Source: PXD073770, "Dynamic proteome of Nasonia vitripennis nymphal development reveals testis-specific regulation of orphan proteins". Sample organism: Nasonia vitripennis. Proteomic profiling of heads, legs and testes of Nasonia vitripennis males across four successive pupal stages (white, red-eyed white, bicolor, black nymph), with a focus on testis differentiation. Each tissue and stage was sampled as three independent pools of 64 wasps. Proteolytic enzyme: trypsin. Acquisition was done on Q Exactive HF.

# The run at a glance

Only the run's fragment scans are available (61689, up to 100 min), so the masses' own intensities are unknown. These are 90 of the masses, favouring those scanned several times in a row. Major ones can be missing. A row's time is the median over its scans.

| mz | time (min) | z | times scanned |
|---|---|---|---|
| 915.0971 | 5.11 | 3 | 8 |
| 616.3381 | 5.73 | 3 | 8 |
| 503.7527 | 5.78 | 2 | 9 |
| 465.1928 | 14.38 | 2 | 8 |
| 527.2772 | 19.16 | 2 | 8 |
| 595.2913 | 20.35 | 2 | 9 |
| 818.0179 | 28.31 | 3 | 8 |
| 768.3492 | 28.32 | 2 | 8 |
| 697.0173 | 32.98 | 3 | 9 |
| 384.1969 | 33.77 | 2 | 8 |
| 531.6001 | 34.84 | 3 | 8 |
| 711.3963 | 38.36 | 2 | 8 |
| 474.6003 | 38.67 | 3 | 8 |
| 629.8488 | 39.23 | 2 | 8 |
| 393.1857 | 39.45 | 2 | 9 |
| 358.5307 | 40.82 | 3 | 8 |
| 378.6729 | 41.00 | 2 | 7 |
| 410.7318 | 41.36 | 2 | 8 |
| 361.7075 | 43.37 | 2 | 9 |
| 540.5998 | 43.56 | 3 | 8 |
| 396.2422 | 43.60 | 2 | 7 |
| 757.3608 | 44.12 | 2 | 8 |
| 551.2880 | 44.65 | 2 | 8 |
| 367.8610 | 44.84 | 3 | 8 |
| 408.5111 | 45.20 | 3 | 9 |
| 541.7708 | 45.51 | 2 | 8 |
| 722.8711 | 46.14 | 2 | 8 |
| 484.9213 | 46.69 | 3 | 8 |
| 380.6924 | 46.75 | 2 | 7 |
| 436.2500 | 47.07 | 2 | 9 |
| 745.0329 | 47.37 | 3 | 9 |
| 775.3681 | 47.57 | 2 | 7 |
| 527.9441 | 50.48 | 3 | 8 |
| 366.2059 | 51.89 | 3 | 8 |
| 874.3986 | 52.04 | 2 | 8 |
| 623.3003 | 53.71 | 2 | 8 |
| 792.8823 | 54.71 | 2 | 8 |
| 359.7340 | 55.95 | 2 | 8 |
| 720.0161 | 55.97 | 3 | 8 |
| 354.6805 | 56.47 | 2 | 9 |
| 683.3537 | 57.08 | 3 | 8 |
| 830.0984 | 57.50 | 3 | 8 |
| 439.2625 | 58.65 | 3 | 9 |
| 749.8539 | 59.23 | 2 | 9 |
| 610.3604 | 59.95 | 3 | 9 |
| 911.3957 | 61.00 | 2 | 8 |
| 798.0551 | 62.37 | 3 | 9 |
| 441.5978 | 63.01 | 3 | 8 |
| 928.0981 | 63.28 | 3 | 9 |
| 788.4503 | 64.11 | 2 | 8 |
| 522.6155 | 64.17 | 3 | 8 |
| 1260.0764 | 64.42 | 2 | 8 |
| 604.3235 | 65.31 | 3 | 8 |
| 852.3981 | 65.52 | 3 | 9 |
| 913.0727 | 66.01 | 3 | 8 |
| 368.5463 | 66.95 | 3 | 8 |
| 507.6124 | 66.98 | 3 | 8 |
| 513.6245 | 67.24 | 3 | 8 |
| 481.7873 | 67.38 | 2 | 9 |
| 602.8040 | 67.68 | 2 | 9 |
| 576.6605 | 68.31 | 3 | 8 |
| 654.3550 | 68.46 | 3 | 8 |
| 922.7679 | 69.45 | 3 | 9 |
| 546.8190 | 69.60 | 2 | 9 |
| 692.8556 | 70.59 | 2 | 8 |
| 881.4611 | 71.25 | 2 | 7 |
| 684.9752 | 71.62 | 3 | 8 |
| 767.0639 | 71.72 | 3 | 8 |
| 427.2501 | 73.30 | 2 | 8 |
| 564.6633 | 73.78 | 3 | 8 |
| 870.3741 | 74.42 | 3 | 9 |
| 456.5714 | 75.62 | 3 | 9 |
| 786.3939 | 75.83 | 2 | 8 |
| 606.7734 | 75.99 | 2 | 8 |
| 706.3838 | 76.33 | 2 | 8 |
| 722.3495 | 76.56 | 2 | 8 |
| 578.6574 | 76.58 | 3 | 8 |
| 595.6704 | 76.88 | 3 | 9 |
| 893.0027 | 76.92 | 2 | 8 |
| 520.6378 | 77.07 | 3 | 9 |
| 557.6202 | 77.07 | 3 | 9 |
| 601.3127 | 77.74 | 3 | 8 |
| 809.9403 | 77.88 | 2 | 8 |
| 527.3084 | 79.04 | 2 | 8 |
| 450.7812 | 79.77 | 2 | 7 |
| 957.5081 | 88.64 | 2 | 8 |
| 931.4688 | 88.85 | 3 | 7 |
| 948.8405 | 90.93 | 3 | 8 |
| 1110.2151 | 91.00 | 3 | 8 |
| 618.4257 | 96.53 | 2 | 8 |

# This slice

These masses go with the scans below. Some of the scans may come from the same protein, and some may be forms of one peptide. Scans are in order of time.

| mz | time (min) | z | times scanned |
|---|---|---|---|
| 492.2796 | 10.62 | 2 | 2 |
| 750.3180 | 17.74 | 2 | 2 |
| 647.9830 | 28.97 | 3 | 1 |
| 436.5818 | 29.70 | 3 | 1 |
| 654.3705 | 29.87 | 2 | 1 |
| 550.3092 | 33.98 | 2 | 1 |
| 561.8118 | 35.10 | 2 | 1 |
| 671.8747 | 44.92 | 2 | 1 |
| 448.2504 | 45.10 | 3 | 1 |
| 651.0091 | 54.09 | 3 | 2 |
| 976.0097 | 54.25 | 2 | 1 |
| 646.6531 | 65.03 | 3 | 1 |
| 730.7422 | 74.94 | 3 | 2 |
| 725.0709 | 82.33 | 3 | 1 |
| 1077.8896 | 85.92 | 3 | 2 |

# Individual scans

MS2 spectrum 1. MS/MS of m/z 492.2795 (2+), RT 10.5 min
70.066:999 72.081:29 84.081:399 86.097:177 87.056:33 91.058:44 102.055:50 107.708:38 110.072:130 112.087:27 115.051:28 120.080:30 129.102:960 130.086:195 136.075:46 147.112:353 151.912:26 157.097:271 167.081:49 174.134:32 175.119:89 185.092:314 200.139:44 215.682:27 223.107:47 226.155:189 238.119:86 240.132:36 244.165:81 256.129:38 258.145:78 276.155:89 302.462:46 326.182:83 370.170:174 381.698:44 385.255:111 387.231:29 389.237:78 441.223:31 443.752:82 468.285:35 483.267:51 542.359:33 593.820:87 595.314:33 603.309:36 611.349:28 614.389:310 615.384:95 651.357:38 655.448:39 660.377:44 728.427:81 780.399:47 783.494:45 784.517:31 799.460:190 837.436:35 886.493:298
Best candidate: PSANPKLEK
Match probability: 99%
Fragment matches:
- immonium P, 70.066
- y1-H2O, 129.102
- immonium K-NH3, 84.081
- y1, 147.112
- b2, 185.092
- y5, 614.389
- y8, 886.493
- a2, 157.097
- y1-NH3, 130.086
- y7, 799.460
- int. PK, 226.155
- immonium L/I, 86.097
- b4, 370.170
- y2, 276.155
- b3-H2O, 238.119
- y8 2+, 443.752
- y6, 728.427
- y2-H2O, 258.145
- y3, 389.237
- precursor-H2O 2+, 483.267
- immonium E, 102.055
- b2-H2O, 167.081
- b3, 256.129
- b8, 837.436
- immonium N, 87.056
- b6, 595.314

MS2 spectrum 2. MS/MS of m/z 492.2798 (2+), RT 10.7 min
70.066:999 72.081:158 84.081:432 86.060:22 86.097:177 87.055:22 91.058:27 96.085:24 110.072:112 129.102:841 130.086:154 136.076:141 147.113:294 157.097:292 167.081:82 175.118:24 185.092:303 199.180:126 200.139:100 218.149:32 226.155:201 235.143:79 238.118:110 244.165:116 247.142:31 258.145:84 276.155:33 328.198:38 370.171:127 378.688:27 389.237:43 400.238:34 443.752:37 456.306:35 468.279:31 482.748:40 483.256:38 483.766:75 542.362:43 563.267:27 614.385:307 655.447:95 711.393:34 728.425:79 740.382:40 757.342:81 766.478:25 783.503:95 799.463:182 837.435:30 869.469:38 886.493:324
Same precursor as scan 1 and at about the same time. The peaks in common include scan 1's y1, y2, y3, y5, y6, y7, y8 and y8 2+.
Best candidate: PSANPKLEK
Match probability: 99%
Fragment matches:
- immonium P, 70.066
- y1-H2O, 129.102
- immonium K-NH3, 84.081
- y8, 886.493
- y5, 614.385
- b2, 185.092
- y1, 147.113
- a2, 157.097
- int. PK, 226.155
- y7, 799.463
- immonium L/I, 86.097
- y1-NH3, 130.086
- b4, 370.171
- b3-H2O, 238.118
- y2-H2O, 258.145
- b2-H2O, 167.081
- y6, 728.425
- precursor-NH3 2+, 483.766
- y3, 389.237
- y8-NH3, 869.469
- y8 2+, 443.752
- y6-NH3, 711.393
- y7 2+, 400.238
- y2, 276.155
- int. PKLE, 468.279
- b8, 837.435
- immonium N, 87.055

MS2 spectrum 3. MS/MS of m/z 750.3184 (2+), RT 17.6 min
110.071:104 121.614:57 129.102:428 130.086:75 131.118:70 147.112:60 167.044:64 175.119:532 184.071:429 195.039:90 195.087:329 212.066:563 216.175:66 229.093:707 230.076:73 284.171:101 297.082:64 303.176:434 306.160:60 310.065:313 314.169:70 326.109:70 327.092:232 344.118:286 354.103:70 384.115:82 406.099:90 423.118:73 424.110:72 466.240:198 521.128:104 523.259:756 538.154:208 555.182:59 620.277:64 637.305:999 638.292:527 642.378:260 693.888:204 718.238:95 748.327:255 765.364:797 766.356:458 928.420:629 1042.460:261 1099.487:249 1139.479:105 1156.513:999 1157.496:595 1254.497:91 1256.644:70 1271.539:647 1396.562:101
Best candidate: NNDGGNYQNGYQR
Match probability: 99%
Fragment matches:
- y5, 637.305
- y10, 1156.513
- y6, 765.364
- y4, 523.259
- b2, 229.093
- y11, 1271.539
- y7, 928.420
- b2-NH3, 212.066
- y1, 175.119
- y2, 303.176
- b3, 344.118
- y8, 1042.460
- y6-NH3, 748.327
- y9, 1099.487
- b3-NH3, 327.092
- y3, 466.240
- y10-NH3, 1139.479
- b7-NH3, 718.238
- y11-NH3, 1254.497
- b4-NH3, 384.115
- int. ND, 230.076
- b3-H2O, 326.109
- y5-NH3, 620.277
- b6-NH3, 555.182

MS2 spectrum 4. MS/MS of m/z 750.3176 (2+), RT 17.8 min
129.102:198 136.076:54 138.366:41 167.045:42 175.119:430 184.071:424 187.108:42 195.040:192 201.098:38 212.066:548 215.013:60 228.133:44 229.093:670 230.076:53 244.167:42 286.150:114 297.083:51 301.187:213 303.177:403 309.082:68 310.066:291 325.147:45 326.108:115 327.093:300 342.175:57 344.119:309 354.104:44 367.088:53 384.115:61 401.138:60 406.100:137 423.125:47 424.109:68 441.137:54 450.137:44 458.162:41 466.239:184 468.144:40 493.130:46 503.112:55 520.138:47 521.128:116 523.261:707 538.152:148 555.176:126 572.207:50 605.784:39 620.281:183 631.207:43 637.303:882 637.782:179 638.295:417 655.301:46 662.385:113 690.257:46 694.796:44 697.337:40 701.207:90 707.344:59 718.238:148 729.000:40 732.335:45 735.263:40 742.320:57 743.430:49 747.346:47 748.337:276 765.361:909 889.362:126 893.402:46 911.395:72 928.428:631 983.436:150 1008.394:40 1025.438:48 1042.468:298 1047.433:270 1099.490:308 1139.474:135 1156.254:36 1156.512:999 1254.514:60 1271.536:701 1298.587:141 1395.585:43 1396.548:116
The same precursor as scan 3 and at about the same time. Shared peaks include scan 3's y4, y5, y6, y7, y8, y9, y10 and y11.
Best candidate: NNDGGNYQNGYQR
Match probability: 99%
Fragment matches:
- y10, 1156.512
- y6, 765.361
- y5, 637.303
- y4, 523.261
- y11, 1271.536
- b2, 229.093
- y7, 928.428
- b2-NH3, 212.066
- y1, 175.119
- y2, 303.177
- b3, 344.119
- y9, 1099.490
- b3-NH3, 327.093
- y8, 1042.468
- y6-NH3, 748.337
- y3, 466.239
- y5-NH3, 620.281
- b7-NH3, 718.238
- y10-NH3, 1139.474
- b6-NH3, 555.176
- b3-H2O, 326.108
- y2-NH3, 286.150
- y7-NH3, 911.395
- b4-NH3, 384.115
- y11-NH3, 1254.514
- b4, 401.138
- immonium Y, 136.076
- b5-NH3, 441.137
- int. ND, 230.076
- b6, 572.207
- y8-NH3, 1025.438
- b5, 458.162
- b7, 735.263
- a2, 201.098

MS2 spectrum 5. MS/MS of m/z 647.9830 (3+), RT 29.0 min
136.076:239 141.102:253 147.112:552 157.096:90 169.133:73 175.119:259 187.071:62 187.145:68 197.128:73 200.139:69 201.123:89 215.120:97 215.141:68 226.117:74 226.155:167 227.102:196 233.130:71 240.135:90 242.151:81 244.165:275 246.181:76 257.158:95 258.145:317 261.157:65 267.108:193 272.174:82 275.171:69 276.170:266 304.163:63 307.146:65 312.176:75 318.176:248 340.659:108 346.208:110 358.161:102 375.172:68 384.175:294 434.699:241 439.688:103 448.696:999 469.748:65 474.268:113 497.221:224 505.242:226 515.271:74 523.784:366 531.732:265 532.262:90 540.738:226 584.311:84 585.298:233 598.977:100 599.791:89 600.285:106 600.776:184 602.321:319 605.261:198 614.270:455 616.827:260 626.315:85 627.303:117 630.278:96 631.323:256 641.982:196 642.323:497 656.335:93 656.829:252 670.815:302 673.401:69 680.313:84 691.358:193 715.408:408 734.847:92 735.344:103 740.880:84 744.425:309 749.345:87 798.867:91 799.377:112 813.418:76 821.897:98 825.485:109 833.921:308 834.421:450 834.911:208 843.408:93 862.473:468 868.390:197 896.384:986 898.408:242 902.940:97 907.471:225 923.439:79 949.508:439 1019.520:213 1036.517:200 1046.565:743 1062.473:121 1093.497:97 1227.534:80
Best candidate: HERQESEPSFLQQAQK
Match probability: 99%
Fragment matches:
- b7 2+, 448.696
- b7, 896.384
- y9, 1046.565
- y1, 147.112
- y7, 862.473
- b10 2+, 614.270
- y8, 949.508
- y6, 715.408
- y9 2+, 523.784
- y5, 602.321
- y2-NH3, 258.145
- b11 2+, 670.815
- b6 2+, 384.175
- b9-H2O 2+, 531.732
- b15 2+, 898.408
- y5-NH3, 585.298
- b9 2+, 540.738
- b8 2+, 497.221
- b10-H2O 2+, 605.261
- a7, 868.390
- int. EP, 227.102
- precursor-H2O 3+, 641.982
- b2, 267.108
- y4, 474.268
- y3, 346.208
- b5 2+, 340.659
- b12 2+ 13C, 735.344
- b7-H2O 2+, 439.688
- y15 2+, 902.940
- b12 2+, 734.847
- b13 2+, 798.867
- b5, 680.313
- int. LQ, 242.151
- b10, 1227.534
- y9-NH3 2+, 515.271
- y2, 275.171
- b6-H2O 2+, 375.172
- int. FL, 261.157

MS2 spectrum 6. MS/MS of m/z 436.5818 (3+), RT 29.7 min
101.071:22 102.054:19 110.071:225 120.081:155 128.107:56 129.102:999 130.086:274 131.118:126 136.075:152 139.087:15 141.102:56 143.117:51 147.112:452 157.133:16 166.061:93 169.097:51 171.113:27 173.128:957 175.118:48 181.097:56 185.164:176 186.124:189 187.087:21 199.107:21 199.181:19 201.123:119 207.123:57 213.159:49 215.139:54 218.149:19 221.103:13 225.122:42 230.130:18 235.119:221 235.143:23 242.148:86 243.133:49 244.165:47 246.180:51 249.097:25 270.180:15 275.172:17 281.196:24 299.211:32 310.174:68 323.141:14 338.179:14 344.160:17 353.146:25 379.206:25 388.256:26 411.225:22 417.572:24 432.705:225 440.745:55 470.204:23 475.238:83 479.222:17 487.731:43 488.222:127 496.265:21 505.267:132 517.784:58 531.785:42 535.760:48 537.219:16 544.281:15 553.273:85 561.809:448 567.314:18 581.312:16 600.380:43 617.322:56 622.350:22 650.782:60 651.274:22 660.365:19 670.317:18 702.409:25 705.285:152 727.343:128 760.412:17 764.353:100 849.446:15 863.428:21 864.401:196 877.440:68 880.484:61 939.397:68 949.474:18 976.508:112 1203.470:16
Best candidate: GKLESYRDIVK
Match probability: 99%
Fragment matches:
- y1-H2O, 129.102
- y1, 147.112
- y9 2+, 561.809
- y1-NH3, 130.086
- b2, 186.124
- immonium Y, 136.075
- y8 2+, 505.267
- b8 2+, 475.238
- y7, 880.484
- b3-H2O 2+, 141.102
- y7 2+, 440.745
- b2-NH3, 169.097
- y2, 246.180
- b9 2+, 531.785
- b3, 299.211
- y10 3+, 417.572
- b3-H2O, 281.196
- b4-NH3, 411.225
- y8-H2O 2+, 496.265
- immonium E, 102.054
- b8, 949.474
- b10 2+, 581.312

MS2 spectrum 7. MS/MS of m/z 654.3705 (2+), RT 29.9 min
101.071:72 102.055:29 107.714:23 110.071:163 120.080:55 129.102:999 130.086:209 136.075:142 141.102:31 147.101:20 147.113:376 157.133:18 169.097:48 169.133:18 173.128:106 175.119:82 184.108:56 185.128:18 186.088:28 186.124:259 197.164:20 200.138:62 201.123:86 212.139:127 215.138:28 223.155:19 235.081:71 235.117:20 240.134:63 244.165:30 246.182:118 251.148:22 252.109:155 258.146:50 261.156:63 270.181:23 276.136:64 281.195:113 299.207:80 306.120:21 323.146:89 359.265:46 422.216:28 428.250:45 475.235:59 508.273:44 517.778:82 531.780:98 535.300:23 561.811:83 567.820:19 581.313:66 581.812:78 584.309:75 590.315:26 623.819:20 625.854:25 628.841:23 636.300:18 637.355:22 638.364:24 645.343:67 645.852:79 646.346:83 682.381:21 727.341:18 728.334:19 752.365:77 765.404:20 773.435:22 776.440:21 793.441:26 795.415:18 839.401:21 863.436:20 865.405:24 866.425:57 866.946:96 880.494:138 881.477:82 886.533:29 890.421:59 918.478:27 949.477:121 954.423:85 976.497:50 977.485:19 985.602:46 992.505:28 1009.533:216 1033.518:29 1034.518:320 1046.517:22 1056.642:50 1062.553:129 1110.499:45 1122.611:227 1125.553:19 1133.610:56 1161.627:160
The same neutral mass as scan 6, in a different charge state and at about the same time. Recurring here: scan 6's b8, b8 2+, b9 2+, b10 2+, y1, y2, y7 and y9 2+.
Best candidate: GKLESYRDIVK
Match probability: 99%
Fragment matches:
- y1-H2O, 129.102
- y1, 147.113
- b2, 186.124
- y9, 1122.611
- y8, 1009.533
- y1-NH3, 130.086
- b10, 1161.627
- immonium Y, 136.075
- y7, 880.494
- b9, 1062.553
- b8, 949.477
- y2, 246.182
- b3-H2O, 281.195
- b9 2+, 531.780
- y9 2+, 561.811
- b3, 299.207
- precursor-NH3 2+, 645.852
- b10 2+ 13C, 581.812
- b10 2+, 581.313
- b8 2+, 475.235
- b5 2+, 258.146
- b2-NH3, 169.097
- y3, 359.265
- b4, 428.250
- immonium E, 102.055
- y8-NH3, 992.505
- y6, 793.441
- y10 2+, 625.854
- y6-NH3, 776.440

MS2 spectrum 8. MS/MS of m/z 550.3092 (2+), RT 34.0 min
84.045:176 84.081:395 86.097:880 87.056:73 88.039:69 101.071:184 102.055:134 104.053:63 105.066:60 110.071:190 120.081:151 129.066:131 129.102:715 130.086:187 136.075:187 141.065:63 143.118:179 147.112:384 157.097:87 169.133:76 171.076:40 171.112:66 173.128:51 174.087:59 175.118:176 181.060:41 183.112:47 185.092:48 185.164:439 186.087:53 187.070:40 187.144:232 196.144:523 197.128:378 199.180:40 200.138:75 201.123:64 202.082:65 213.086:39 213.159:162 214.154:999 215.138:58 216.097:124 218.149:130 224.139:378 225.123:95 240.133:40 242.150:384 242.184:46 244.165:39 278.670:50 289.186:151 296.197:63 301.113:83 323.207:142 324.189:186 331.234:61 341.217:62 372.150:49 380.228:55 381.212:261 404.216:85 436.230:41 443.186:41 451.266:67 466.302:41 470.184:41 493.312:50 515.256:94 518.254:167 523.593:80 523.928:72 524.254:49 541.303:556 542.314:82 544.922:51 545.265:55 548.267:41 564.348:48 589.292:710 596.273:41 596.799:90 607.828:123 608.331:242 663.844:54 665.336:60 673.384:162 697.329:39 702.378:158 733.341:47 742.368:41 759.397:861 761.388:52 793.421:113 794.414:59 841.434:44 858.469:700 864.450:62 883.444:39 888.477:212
Best candidate: QIVGIANDAAK
Match probability: 99%
Fragment matches:
- a2, 214.154
- immonium L/I, 86.097
- y8, 759.397
- y1-H2O, 129.102
- y6, 589.292
- y9, 858.469
- precursor-H2O 2+, 541.303
- int. IV-CO, 185.164
- immonium K-NH3, 84.081
- y1, 147.112
- b2, 242.150
- b2-H2O, 224.139
- b4-NH3, 381.212
- y1-NH3, 130.086
- b3-NH3, 324.189
- a1, 101.071
- int. GI-CO, 143.118
- immonium Q-NH3, 84.045
- y5, 518.254
- int. IV, 213.159
- y7, 702.378
- y3, 289.186
- b3-H2O, 323.207
- y2, 218.149
- b8-H2O, 793.421
- b2-NH3, 225.123
- int. VG, 157.097
- y4, 404.216
- int. AND, 301.113
- y2-H2O, 200.138
- immonium N, 87.056
- immonium D, 88.039
- int. GI, 171.112
- y2-NH3, 201.123
- b3, 341.217
- b9-H2O, 864.450
- b4-H2O, 380.228
- int. AN, 186.087
- b5-H2O, 493.312
- int. ANDA, 372.150
- b6-H2O, 564.348
- y9-NH3, 841.434
- y8-NH3, 742.368
- int. DA, 187.070

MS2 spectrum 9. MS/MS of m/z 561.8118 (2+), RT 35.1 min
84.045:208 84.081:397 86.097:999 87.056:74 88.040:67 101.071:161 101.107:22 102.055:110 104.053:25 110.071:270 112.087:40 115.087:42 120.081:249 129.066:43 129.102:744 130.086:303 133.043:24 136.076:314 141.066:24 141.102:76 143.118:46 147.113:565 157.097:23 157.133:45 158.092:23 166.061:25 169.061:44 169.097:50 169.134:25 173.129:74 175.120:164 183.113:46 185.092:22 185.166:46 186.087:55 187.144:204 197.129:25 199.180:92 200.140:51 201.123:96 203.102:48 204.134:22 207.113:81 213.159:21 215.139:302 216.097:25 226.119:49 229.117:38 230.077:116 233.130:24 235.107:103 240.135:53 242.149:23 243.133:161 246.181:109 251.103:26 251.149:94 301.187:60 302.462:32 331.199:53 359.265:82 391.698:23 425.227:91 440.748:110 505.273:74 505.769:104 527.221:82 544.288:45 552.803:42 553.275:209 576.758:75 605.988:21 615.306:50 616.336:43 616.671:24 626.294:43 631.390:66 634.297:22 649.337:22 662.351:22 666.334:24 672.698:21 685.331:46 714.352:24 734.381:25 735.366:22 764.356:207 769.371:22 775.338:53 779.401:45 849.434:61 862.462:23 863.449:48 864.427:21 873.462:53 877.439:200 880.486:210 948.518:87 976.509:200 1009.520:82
Relative to scan 6, the neutral mass is about 185.11 Da lighter. Shared peaks include that scan's y1, y2, y7, y7 2+ and y8 2+. Moved by the same mass: that scan's b8 to 764.356 (b6 here).
Best candidate: LESYRDIVK
Match probability: 99%
Fragment matches:
- immonium L/I, 86.097
- y1-H2O, 129.102
- y1, 147.113
- immonium K-NH3, 84.081
- immonium Y, 136.076
- y1-NH3, 130.086
- a2, 215.139
- y7, 880.486
- immonium E-H2O, 84.045
- b6, 764.356
- b7, 877.439
- b8, 976.509
- b2, 243.133
- immonium E, 102.055
- y7 2+, 440.748
- y2, 246.181
- int. DI-CO, 201.123
- a8, 948.518
- y8, 1009.520
- y3, 359.265
- y8 2+, 505.273
- immonium D, 88.040
- int. IV-CO, 185.166
- precursor-H2O 2+, 552.803
- immonium R-NH3, 112.087
- int. DI, 229.117
- int. SY, 251.103
- immonium K, 101.107
- b5, 649.337
- int. IV, 213.159

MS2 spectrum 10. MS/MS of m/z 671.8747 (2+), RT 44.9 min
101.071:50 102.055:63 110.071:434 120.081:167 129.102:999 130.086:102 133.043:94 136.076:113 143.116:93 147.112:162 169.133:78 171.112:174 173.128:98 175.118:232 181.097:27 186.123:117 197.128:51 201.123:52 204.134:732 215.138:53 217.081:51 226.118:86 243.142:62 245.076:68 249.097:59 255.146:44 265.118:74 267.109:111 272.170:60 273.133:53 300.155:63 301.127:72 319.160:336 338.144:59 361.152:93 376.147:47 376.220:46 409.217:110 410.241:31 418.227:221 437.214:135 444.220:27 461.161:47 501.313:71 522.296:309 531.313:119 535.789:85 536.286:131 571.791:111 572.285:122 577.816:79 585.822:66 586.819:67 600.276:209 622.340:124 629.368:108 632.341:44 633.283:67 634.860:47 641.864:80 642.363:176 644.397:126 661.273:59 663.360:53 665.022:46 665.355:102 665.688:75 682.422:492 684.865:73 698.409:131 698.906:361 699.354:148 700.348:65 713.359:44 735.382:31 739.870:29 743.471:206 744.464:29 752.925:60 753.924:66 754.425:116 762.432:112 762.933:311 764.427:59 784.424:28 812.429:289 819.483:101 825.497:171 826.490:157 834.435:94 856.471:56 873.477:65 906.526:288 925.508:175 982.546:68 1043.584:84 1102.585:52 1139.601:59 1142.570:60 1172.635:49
Best candidate: VAEHYVLIVDGK
Match probability: 99%
Fragment matches:
- y1-H2O, 129.102
- y2, 204.134
- immonium H, 110.071
- y3, 319.160
- y9 2+, 522.296
- b7, 812.429
- y8, 906.526
- y4, 418.227
- b5, 600.276
- y7, 743.471
- b8, 925.508
- b2, 171.112
- y1, 147.112
- b4, 437.214
- y6, 644.397
- y11 2+, 622.340
- a5, 572.285
- y5, 531.313
- y2-H2O, 186.123
- immonium Y, 136.076
- a4, 409.217
- y1-NH3, 130.086
- a2, 143.116
- y9, 1043.584
- y10-H2O 2+, 577.816
- y10 2+, 586.819
- b3, 300.155
- immonium E, 102.055
- int. AEH, 338.144
- b10, 1139.601
- precursor-NH3 2+, 663.360
- y10, 1172.635
- int. YVL, 376.220

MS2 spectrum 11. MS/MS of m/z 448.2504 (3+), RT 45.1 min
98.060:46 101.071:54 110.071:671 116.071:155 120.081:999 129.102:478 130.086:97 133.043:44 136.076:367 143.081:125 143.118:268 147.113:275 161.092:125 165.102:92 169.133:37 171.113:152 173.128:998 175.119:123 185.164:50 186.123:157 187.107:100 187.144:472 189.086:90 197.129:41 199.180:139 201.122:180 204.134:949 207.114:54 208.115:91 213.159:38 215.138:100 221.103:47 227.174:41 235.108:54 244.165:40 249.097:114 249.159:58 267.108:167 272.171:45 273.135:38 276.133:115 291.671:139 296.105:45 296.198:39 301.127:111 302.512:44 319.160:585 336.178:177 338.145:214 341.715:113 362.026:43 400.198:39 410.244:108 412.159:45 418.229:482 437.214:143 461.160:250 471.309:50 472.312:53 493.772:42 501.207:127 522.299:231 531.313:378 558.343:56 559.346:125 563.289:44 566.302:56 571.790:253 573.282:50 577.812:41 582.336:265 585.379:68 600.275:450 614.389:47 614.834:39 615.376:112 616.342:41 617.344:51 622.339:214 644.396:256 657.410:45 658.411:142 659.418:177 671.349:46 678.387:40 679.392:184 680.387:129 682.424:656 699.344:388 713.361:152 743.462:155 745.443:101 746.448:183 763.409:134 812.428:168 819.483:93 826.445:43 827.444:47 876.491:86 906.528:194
The same neutral mass as scan 10, at another charge and at about the same time. The peaks in common include scan 10's y3, y4, y5, y6, y7, y8, y9 2+ and y11 2+.
Best candidate: VAEHYVLIVDGK
Match probability: 99%
Fragment matches:
- y2, 204.134
- immonium H, 110.071
- y3, 319.160
- y4, 418.229
- y1-H2O, 129.102
- b5, 600.275
- b6, 699.344
- y5, 531.313
- immonium Y, 136.076
- y1, 147.113
- a2, 143.118
- y6, 644.396
- y9 2+, 522.299
- int. AEH, 338.145
- y11 2+, 622.339
- y8, 906.528
- b7, 812.428
- y2-H2O, 186.123
- y7, 743.462
- b2, 171.113
- b4, 437.214
- int. AEHY, 501.207
- y2-NH3, 187.107
- y1-NH3, 130.086
- a6, 671.349
- y10-H2O 2+, 577.812
- int. HYV, 400.198

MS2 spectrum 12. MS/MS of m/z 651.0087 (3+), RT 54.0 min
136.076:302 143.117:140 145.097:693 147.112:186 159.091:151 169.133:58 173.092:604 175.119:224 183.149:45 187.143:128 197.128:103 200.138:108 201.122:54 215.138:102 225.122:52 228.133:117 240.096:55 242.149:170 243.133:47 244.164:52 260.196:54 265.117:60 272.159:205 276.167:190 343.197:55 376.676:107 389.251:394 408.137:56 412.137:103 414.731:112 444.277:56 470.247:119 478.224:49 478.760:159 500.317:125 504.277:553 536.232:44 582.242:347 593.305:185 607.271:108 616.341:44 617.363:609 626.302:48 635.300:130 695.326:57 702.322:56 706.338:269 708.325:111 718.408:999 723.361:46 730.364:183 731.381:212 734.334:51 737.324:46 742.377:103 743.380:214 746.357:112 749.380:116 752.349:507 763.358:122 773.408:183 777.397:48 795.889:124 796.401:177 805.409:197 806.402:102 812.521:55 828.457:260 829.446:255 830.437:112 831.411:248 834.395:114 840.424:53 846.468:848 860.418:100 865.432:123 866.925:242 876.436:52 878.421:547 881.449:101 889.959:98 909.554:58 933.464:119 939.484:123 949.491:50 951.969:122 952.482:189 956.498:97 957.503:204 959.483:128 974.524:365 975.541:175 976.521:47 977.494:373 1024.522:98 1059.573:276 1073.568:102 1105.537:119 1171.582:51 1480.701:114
Best candidate: TAVAKYDEVQQTLDITR
Match probability: 99%
Fragment matches:
- y6, 718.408
- y7, 846.468
- a2, 145.097
- y5, 617.363
- b2, 173.092
- y4, 504.277
- b8, 878.421
- y3, 389.251
- b9, 977.494
- y8, 974.524
- immonium Y, 136.076
- y7-H2O, 828.457
- y7-NH3, 829.446
- y1, 175.119
- b7-H2O, 731.381
- b3, 272.159
- y8-NH3, 957.503
- y2, 276.167
- y10-NH3 2+, 593.305
- y13-NH3 2+, 796.401
- int. AVA, 242.149
- y8-H2O 2+, 478.760
- int. TL-CO, 187.143
- b9-H2O, 959.483
- b10, 1105.537
- int. VQ, 228.133
- b7, 749.380
- y7-H2O 2+, 414.731
- int. AK, 200.138
- int. TL-H2O, 197.128
- int. TL, 215.138
- y15-NH3 2+, 881.449
- b8-H2O, 860.418
- y15 2+, 889.959
- int. YDE, 408.137
- b4, 343.197
- y14 2+, 840.424
- a3, 244.164
- a9, 949.491
- int. KYDE, 536.232
- b6-H2O, 616.341

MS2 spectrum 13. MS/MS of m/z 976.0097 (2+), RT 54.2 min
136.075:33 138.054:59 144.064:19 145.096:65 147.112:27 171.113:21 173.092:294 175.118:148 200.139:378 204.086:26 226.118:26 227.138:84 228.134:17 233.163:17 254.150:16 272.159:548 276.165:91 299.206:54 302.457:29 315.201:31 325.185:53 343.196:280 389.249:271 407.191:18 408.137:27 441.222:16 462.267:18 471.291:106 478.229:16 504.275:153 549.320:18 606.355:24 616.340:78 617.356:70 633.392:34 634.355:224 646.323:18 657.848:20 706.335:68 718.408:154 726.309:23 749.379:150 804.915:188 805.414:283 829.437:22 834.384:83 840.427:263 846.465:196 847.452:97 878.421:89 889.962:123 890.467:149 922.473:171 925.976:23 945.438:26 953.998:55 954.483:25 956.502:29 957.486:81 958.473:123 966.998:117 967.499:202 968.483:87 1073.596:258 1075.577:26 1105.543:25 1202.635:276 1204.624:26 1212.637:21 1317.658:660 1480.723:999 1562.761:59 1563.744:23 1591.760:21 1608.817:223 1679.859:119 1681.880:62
The same neutral mass as scan 12, at another charge and at about the same time. The peaks in common include scan 12's y2, y3, y4, y5, y6, y7, y14 2+ and y15 2+.
Best candidate: TAVAKYDEVQQTLDITR
Match probability: 99%
Fragment matches:
- y12, 1480.723
- y11, 1317.658
- b3, 272.159
- int. AK, 200.139
- b2, 173.092
- y13 2+ 13C, 805.414
- b4, 343.196
- y10, 1202.635
- y3, 389.249
- y14 2+, 840.427
- y9, 1073.596
- b6, 634.355
- y13, 1608.817
- precursor-NH3 2+, 967.499
- y7, 846.465
- y13 2+, 804.915
- y6, 718.408
- y4, 504.275
- b7, 749.379
- y15 2+ 13C, 890.467
- y1, 175.118
- y15 2+, 889.962
- y14, 1679.859
- precursor-H2O 2+, 966.998
- b5, 471.291
- y2, 276.165
- b8, 878.421
- b6-H2O, 616.340
- y5, 617.356
- a2, 145.096
- b14, 1562.761
- int. VAK, 299.206
- b4-H2O, 325.185
- immonium Y, 136.075
- a4, 315.201
- int. YDE, 408.137
- b10, 1105.543
- a6, 606.355
- y7-NH3, 829.437
- int. AV, 171.113
- int. VAKY, 462.267
- int. KYD, 407.191
- int. VQ, 228.134
- int. AKYD, 478.229
- b3-H2O, 254.150

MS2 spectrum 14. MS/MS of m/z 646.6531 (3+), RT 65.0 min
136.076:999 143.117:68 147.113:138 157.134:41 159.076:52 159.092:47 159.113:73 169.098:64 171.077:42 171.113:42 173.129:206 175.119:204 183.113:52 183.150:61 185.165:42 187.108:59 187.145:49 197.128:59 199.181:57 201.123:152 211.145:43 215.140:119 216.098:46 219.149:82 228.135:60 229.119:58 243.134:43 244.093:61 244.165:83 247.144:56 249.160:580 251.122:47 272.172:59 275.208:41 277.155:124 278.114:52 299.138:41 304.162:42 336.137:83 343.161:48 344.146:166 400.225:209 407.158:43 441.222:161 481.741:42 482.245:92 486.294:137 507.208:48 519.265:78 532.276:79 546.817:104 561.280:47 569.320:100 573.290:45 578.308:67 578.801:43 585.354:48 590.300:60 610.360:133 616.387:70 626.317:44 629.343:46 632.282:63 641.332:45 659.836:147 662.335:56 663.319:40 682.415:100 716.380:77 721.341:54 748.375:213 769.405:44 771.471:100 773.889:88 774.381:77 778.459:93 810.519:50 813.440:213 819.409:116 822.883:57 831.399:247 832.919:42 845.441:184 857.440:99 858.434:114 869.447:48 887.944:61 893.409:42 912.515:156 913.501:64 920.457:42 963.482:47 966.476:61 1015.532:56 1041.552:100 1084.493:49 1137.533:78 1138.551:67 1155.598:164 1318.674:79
Best candidate: YLDDLYNEVMLKHER
Match probability: 99%
Fragment matches:
- immonium Y, 136.076
- a2, 249.160
- y13 2+, 831.399
- y6, 813.440
- y1, 175.119
- int. LDD, 344.146
- y9, 1155.598
- y3, 441.222
- y7, 912.515
- y10 2+, 659.836
- b2, 277.155
- y4, 569.320
- y8, 1041.552
- y12 2+, 773.889
- y10, 1318.674
- y11 2+, 716.380
- y9 2+, 578.308
- y14 2+, 887.944
- y13-NH3 2+, 822.883
- b4, 507.208
- int. NEV, 343.161
- int. YNE, 407.158
- y2, 304.162

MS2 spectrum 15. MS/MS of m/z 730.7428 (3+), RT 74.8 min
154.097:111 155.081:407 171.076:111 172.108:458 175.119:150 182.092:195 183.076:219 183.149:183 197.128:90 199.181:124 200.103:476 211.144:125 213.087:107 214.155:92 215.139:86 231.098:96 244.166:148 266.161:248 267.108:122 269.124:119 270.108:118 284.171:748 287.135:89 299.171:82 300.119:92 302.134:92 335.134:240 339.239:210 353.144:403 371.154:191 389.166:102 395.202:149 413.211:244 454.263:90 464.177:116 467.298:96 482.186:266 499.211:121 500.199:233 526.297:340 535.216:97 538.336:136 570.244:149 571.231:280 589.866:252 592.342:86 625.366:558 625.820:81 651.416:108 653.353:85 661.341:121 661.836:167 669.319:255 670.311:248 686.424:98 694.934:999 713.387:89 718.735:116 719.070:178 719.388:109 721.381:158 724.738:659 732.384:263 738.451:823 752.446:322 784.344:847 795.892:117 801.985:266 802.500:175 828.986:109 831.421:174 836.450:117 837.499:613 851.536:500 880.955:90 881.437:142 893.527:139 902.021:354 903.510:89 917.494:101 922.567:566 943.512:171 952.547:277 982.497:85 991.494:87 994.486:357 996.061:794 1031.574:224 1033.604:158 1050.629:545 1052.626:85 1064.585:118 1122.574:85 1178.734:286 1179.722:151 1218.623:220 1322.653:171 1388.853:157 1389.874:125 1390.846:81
Best candidate: QASTEAVDPIKQAIIVIEHK
Match probability: 99%
Fragment matches:
- y12 2+, 694.934
- b8-H2O, 784.344
- y6, 738.451
- y18 2+, 996.061
- y2, 284.171
- precursor-H2O 3+, 724.738
- y15 2+, 837.499
- y8, 922.567
- y5, 625.366
- y9, 1050.629
- y7, 851.536
- b2, 200.103
- a2, 172.108
- b10-H2O, 994.486
- y16 2+, 902.021
- y4, 526.297
- y13 2+, 752.446
- y10, 1178.734
- b6-NH3, 571.231
- y17 2+, 952.547
- y14 2+, 801.985
- b7-H2O, 669.319
- y10 2+, 589.866
- b7-NH3, 670.311
- y2-H2O, 266.161
- y3, 413.211
- b5-NH3, 500.199
- y19 2+, 1031.574
- b2-NH3, 183.076
- int. PIK, 339.239
- b2-H2O, 182.092
- b4-NH3, 371.154
- int. PI-CO, 183.149
- b13-NH3, 1322.653
- b13-NH3 2+, 661.836
- y9-NH3, 1033.604
- y12, 1388.853
- y3-H2O, 395.202
- int. PIKQA, 538.336
- int. PI, 211.144
- int. EH, 267.108
- b13-H2O 2+, 661.341
- b5-H2O, 499.211
- b3-H2O, 269.124
- b3-NH3, 270.108
- y15-NH3 2+, 828.986
- int. PIKQAI, 651.416
- int. DP, 213.087
- int. ASTE, 389.166
- y12-NH3 2+, 686.424
- int. PIKQ, 467.298
- int. TE, 231.098
- int. TEA, 302.134
- int. DPIK, 454.263
- b3, 287.135
- b11-H2O, 1122.574
- b12-H2O 2+, 625.820

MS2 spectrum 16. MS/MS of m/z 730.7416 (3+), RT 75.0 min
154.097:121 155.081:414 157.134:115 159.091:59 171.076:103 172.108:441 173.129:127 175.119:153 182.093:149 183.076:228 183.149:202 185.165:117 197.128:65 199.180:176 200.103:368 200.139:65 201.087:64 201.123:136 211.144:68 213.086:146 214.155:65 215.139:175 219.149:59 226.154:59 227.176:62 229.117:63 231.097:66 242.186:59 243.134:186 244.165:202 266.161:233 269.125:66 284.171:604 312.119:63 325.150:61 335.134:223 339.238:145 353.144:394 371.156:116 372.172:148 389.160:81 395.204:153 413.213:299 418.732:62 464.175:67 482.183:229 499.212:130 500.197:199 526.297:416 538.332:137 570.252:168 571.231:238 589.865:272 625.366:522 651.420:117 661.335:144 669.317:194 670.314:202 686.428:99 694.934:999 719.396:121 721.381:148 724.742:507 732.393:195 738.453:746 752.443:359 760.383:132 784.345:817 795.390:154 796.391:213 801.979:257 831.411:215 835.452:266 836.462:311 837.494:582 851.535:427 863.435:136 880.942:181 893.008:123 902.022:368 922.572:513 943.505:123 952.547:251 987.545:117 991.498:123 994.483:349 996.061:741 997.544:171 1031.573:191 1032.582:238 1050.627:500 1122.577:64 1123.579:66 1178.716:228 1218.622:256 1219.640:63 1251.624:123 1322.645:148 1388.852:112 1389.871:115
Same precursor as scan 15 and at about the same time. Shared peaks include scan 15's y12 2+, y13 2+, y14 2+, y15 2+, y16 2+, y17 2+, y18 2+ and y19 2+.
Best candidate: QASTEAVDPIKQAIIVIEHK
Match probability: 99%
Fragment matches:
- y12 2+, 694.934
- b8-H2O, 784.345
- y6, 738.453
- y18 2+, 996.061
- y2, 284.171
- y15 2+, 837.494
- y5, 625.366
- y8, 922.572
- precursor-H2O 3+, 724.742
- y9, 1050.627
- a2, 172.108
- y7, 851.535
- y4, 526.297
- b2, 200.103
- y16 2+, 902.022
- y13 2+, 752.443
- b10-H2O, 994.483
- y3, 413.213
- y10 2+, 589.865
- y14 2+, 801.979
- y17 2+, 952.547
- b6-NH3, 571.231
- y2-H2O, 266.161
- y10, 1178.716
- b2-NH3, 183.076
- int. PI-CO, 183.149
- b5-NH3, 500.197
- b7-H2O, 669.317
- y19 2+, 1031.573
- int. IE, 243.134
- int. II-CO, 199.180
- int. IE-CO, 215.139
- b6-H2O, 570.252
- y3-H2O, 395.204
- b2-H2O, 182.093
- b13-NH3, 1322.645
- int. DP, 213.086
- int. PIK, 339.238
- b13-H2O 2+, 661.335
- int. PIKQA, 538.332
- b5-H2O, 499.212
- b12-NH3, 1251.624
- y16-H2O 2+, 893.008
- y18-NH3 2+, 987.545
- int. PIKQAI, 651.420
- b4-NH3, 371.156
- y12, 1388.852
- y12-NH3 2+, 686.428
- int. PI, 211.144
- b11-H2O 13C, 1123.579
- int. TE, 231.097
- b3-H2O, 269.125
- int. EA, 201.087
- b11-H2O, 1122.577
- int. II, 227.176
- int. IK, 242.186

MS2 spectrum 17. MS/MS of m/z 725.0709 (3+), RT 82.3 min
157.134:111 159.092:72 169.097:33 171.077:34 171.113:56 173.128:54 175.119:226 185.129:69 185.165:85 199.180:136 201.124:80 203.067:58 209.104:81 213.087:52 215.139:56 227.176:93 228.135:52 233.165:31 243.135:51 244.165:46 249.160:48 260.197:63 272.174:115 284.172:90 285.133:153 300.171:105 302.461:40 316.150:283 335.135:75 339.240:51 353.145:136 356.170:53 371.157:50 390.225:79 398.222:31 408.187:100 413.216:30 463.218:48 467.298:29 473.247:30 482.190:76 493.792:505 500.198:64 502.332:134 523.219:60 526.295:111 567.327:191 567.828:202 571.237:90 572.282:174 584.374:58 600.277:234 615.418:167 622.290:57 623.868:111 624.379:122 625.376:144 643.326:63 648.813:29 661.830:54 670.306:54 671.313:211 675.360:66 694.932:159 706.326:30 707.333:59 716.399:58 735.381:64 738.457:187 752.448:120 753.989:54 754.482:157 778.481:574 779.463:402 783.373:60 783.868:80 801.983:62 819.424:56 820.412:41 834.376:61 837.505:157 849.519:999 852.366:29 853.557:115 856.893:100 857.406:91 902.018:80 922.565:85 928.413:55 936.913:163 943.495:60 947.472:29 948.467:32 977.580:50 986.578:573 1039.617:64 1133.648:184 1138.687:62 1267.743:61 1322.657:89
Compared with scan 16, the neutral mass is about 17.01 Da lighter. Recurring here: scan 16's y5, y6, y8, y12 2+, y13 2+, y14 2+, y15 2+ and y16 2+.
Best candidate: [Gln->pyro-Glu]-QASTEAVDPIKQAIIVIEHK
Match probability: 90%
Fragment matches:
- y6, 738.457
- y12 2+, 694.932
- y15 2+, 837.505
- y5, 625.376
- b4-H2O, 353.145
- y13 2+, 752.448
- y4, 526.295
- y2, 284.172
- b6, 571.237
- b13, 1322.657
- y8, 922.565
- y16 2+, 902.018
- b5-H2O, 482.190
- b5, 500.198
- y14 2+, 801.983
- b7, 670.306
- b13 2+, 661.830
- b4, 371.157
- y3, 413.216

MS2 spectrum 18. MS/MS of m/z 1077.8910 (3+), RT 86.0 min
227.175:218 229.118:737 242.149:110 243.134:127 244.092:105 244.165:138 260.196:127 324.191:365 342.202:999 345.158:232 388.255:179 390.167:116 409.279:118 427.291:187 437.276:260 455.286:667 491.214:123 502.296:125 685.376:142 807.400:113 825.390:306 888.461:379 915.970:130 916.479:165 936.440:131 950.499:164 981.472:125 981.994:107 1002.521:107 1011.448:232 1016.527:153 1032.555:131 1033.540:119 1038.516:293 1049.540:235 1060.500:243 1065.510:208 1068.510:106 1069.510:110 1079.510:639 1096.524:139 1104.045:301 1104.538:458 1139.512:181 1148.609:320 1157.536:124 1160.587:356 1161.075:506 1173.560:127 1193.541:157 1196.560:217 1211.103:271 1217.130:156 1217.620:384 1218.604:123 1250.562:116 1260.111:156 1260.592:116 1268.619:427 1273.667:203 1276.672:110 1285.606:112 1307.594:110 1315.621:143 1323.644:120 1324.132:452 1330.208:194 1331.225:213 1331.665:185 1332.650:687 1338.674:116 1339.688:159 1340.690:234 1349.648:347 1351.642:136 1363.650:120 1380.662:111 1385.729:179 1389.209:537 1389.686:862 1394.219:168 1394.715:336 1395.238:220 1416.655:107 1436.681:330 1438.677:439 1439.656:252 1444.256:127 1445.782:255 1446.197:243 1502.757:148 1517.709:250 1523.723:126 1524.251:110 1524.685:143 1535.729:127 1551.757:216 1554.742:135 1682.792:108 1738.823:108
Best candidate: EVLLIQDTLMNMGAQGVRDDFINGVNGAIK
Match probability: 90%
Fragment matches:
- b3, 342.202
- b2, 229.118
- y25 2+, 1332.650
- b4, 455.286
- y26 2+, 1389.209
- y21 2+ 13C, 1104.538
- y25-NH3 2+, 1324.132
- y24 2+, 1268.619
- b3-H2O, 324.191
- y22 2+, 1160.587
- y21 2+, 1104.045
- y20 2+, 1038.516
- y23 2+, 1211.103
- b4-H2O, 437.276
- a4, 427.291
- y4, 388.255
- y18 2+ 13C, 916.479
- y24-NH3 2+, 1260.111
- y18 2+, 915.970
- y2, 260.196
- y5, 502.296
- int. DDFI, 491.214
- y25-H2O 2+, 1323.644
- y26-NH3 2+, 1380.662
- int. GAI, 242.149

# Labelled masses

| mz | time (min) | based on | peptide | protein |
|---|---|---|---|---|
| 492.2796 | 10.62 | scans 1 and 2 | PSANPKLEK | Caprin-1 dimerization domain-containing protein (A0A7M7Q8K7) |
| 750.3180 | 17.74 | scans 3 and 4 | NNDGGNYQNGYQR | Caprin-1 dimerization domain-containing protein (A0A7M7Q8K7) |
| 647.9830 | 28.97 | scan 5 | HERQESEPSFLQQAQK | Caprin-1 dimerization domain-containing protein (A0A7M7Q8K7) |
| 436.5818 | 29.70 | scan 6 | GKLESYRDIVK | Caprin-1 dimerization domain-containing protein (A0A7M7Q8K7) |
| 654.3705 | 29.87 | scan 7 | GKLESYRDIVK | Caprin-1 dimerization domain-containing protein (A0A7M7Q8K7) |
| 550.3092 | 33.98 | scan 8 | QIVGIANDAAK | Caprin-1 dimerization domain-containing protein (A0A7M7Q8K7) |
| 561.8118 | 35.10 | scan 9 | LESYRDIVK | Caprin-1 dimerization domain-containing protein (A0A7M7Q8K7) |
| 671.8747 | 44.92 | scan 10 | VAEHYVLIVDGK | Caprin-1 dimerization domain-containing protein (A0A7M7Q8K7) |
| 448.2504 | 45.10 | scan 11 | VAEHYVLIVDGK | Caprin-1 dimerization domain-containing protein (A0A7M7Q8K7) |
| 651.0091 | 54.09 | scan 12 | TAVAKYDEVQQTLDITR | Caprin-1 dimerization domain-containing protein (A0A7M7Q8K7) |
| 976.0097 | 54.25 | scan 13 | TAVAKYDEVQQTLDITR | Caprin-1 dimerization domain-containing protein (A0A7M7Q8K7) |
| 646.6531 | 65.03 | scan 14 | YLDDLYNEVMLKHER | Caprin-1 dimerization domain-containing protein (A0A7M7Q8K7) |
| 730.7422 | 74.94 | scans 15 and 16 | QASTEAVDPIKQAIIVIEHK | Caprin-1 dimerization domain-containing protein (A0A7M7Q8K7) |
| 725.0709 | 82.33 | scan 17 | [Gln->pyro-Glu]-QASTEAVDPIKQAIIVIEHK | Caprin-1 dimerization domain-containing protein (A0A7M7Q8K7) |
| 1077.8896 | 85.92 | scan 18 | EVLLIQDTLMNMGAQGVRDDFINGVNGAIK | Caprin-1 dimerization domain-containing protein (A0A7M7Q8K7) |

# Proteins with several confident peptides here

- Scans 1, 2, 3, 4, 5, 6, 7, 8, 9, 10, 11, 12, 13, 14, 15, 16, 17 and 18: 11 peptides of Caprin-1 dimerization domain-containing protein (A0A7M7Q8K7). These scans cover residues 2-30, 39-49, 60-76, 81-91, 114-143, 151-190 and 586-598 of its 668 residues.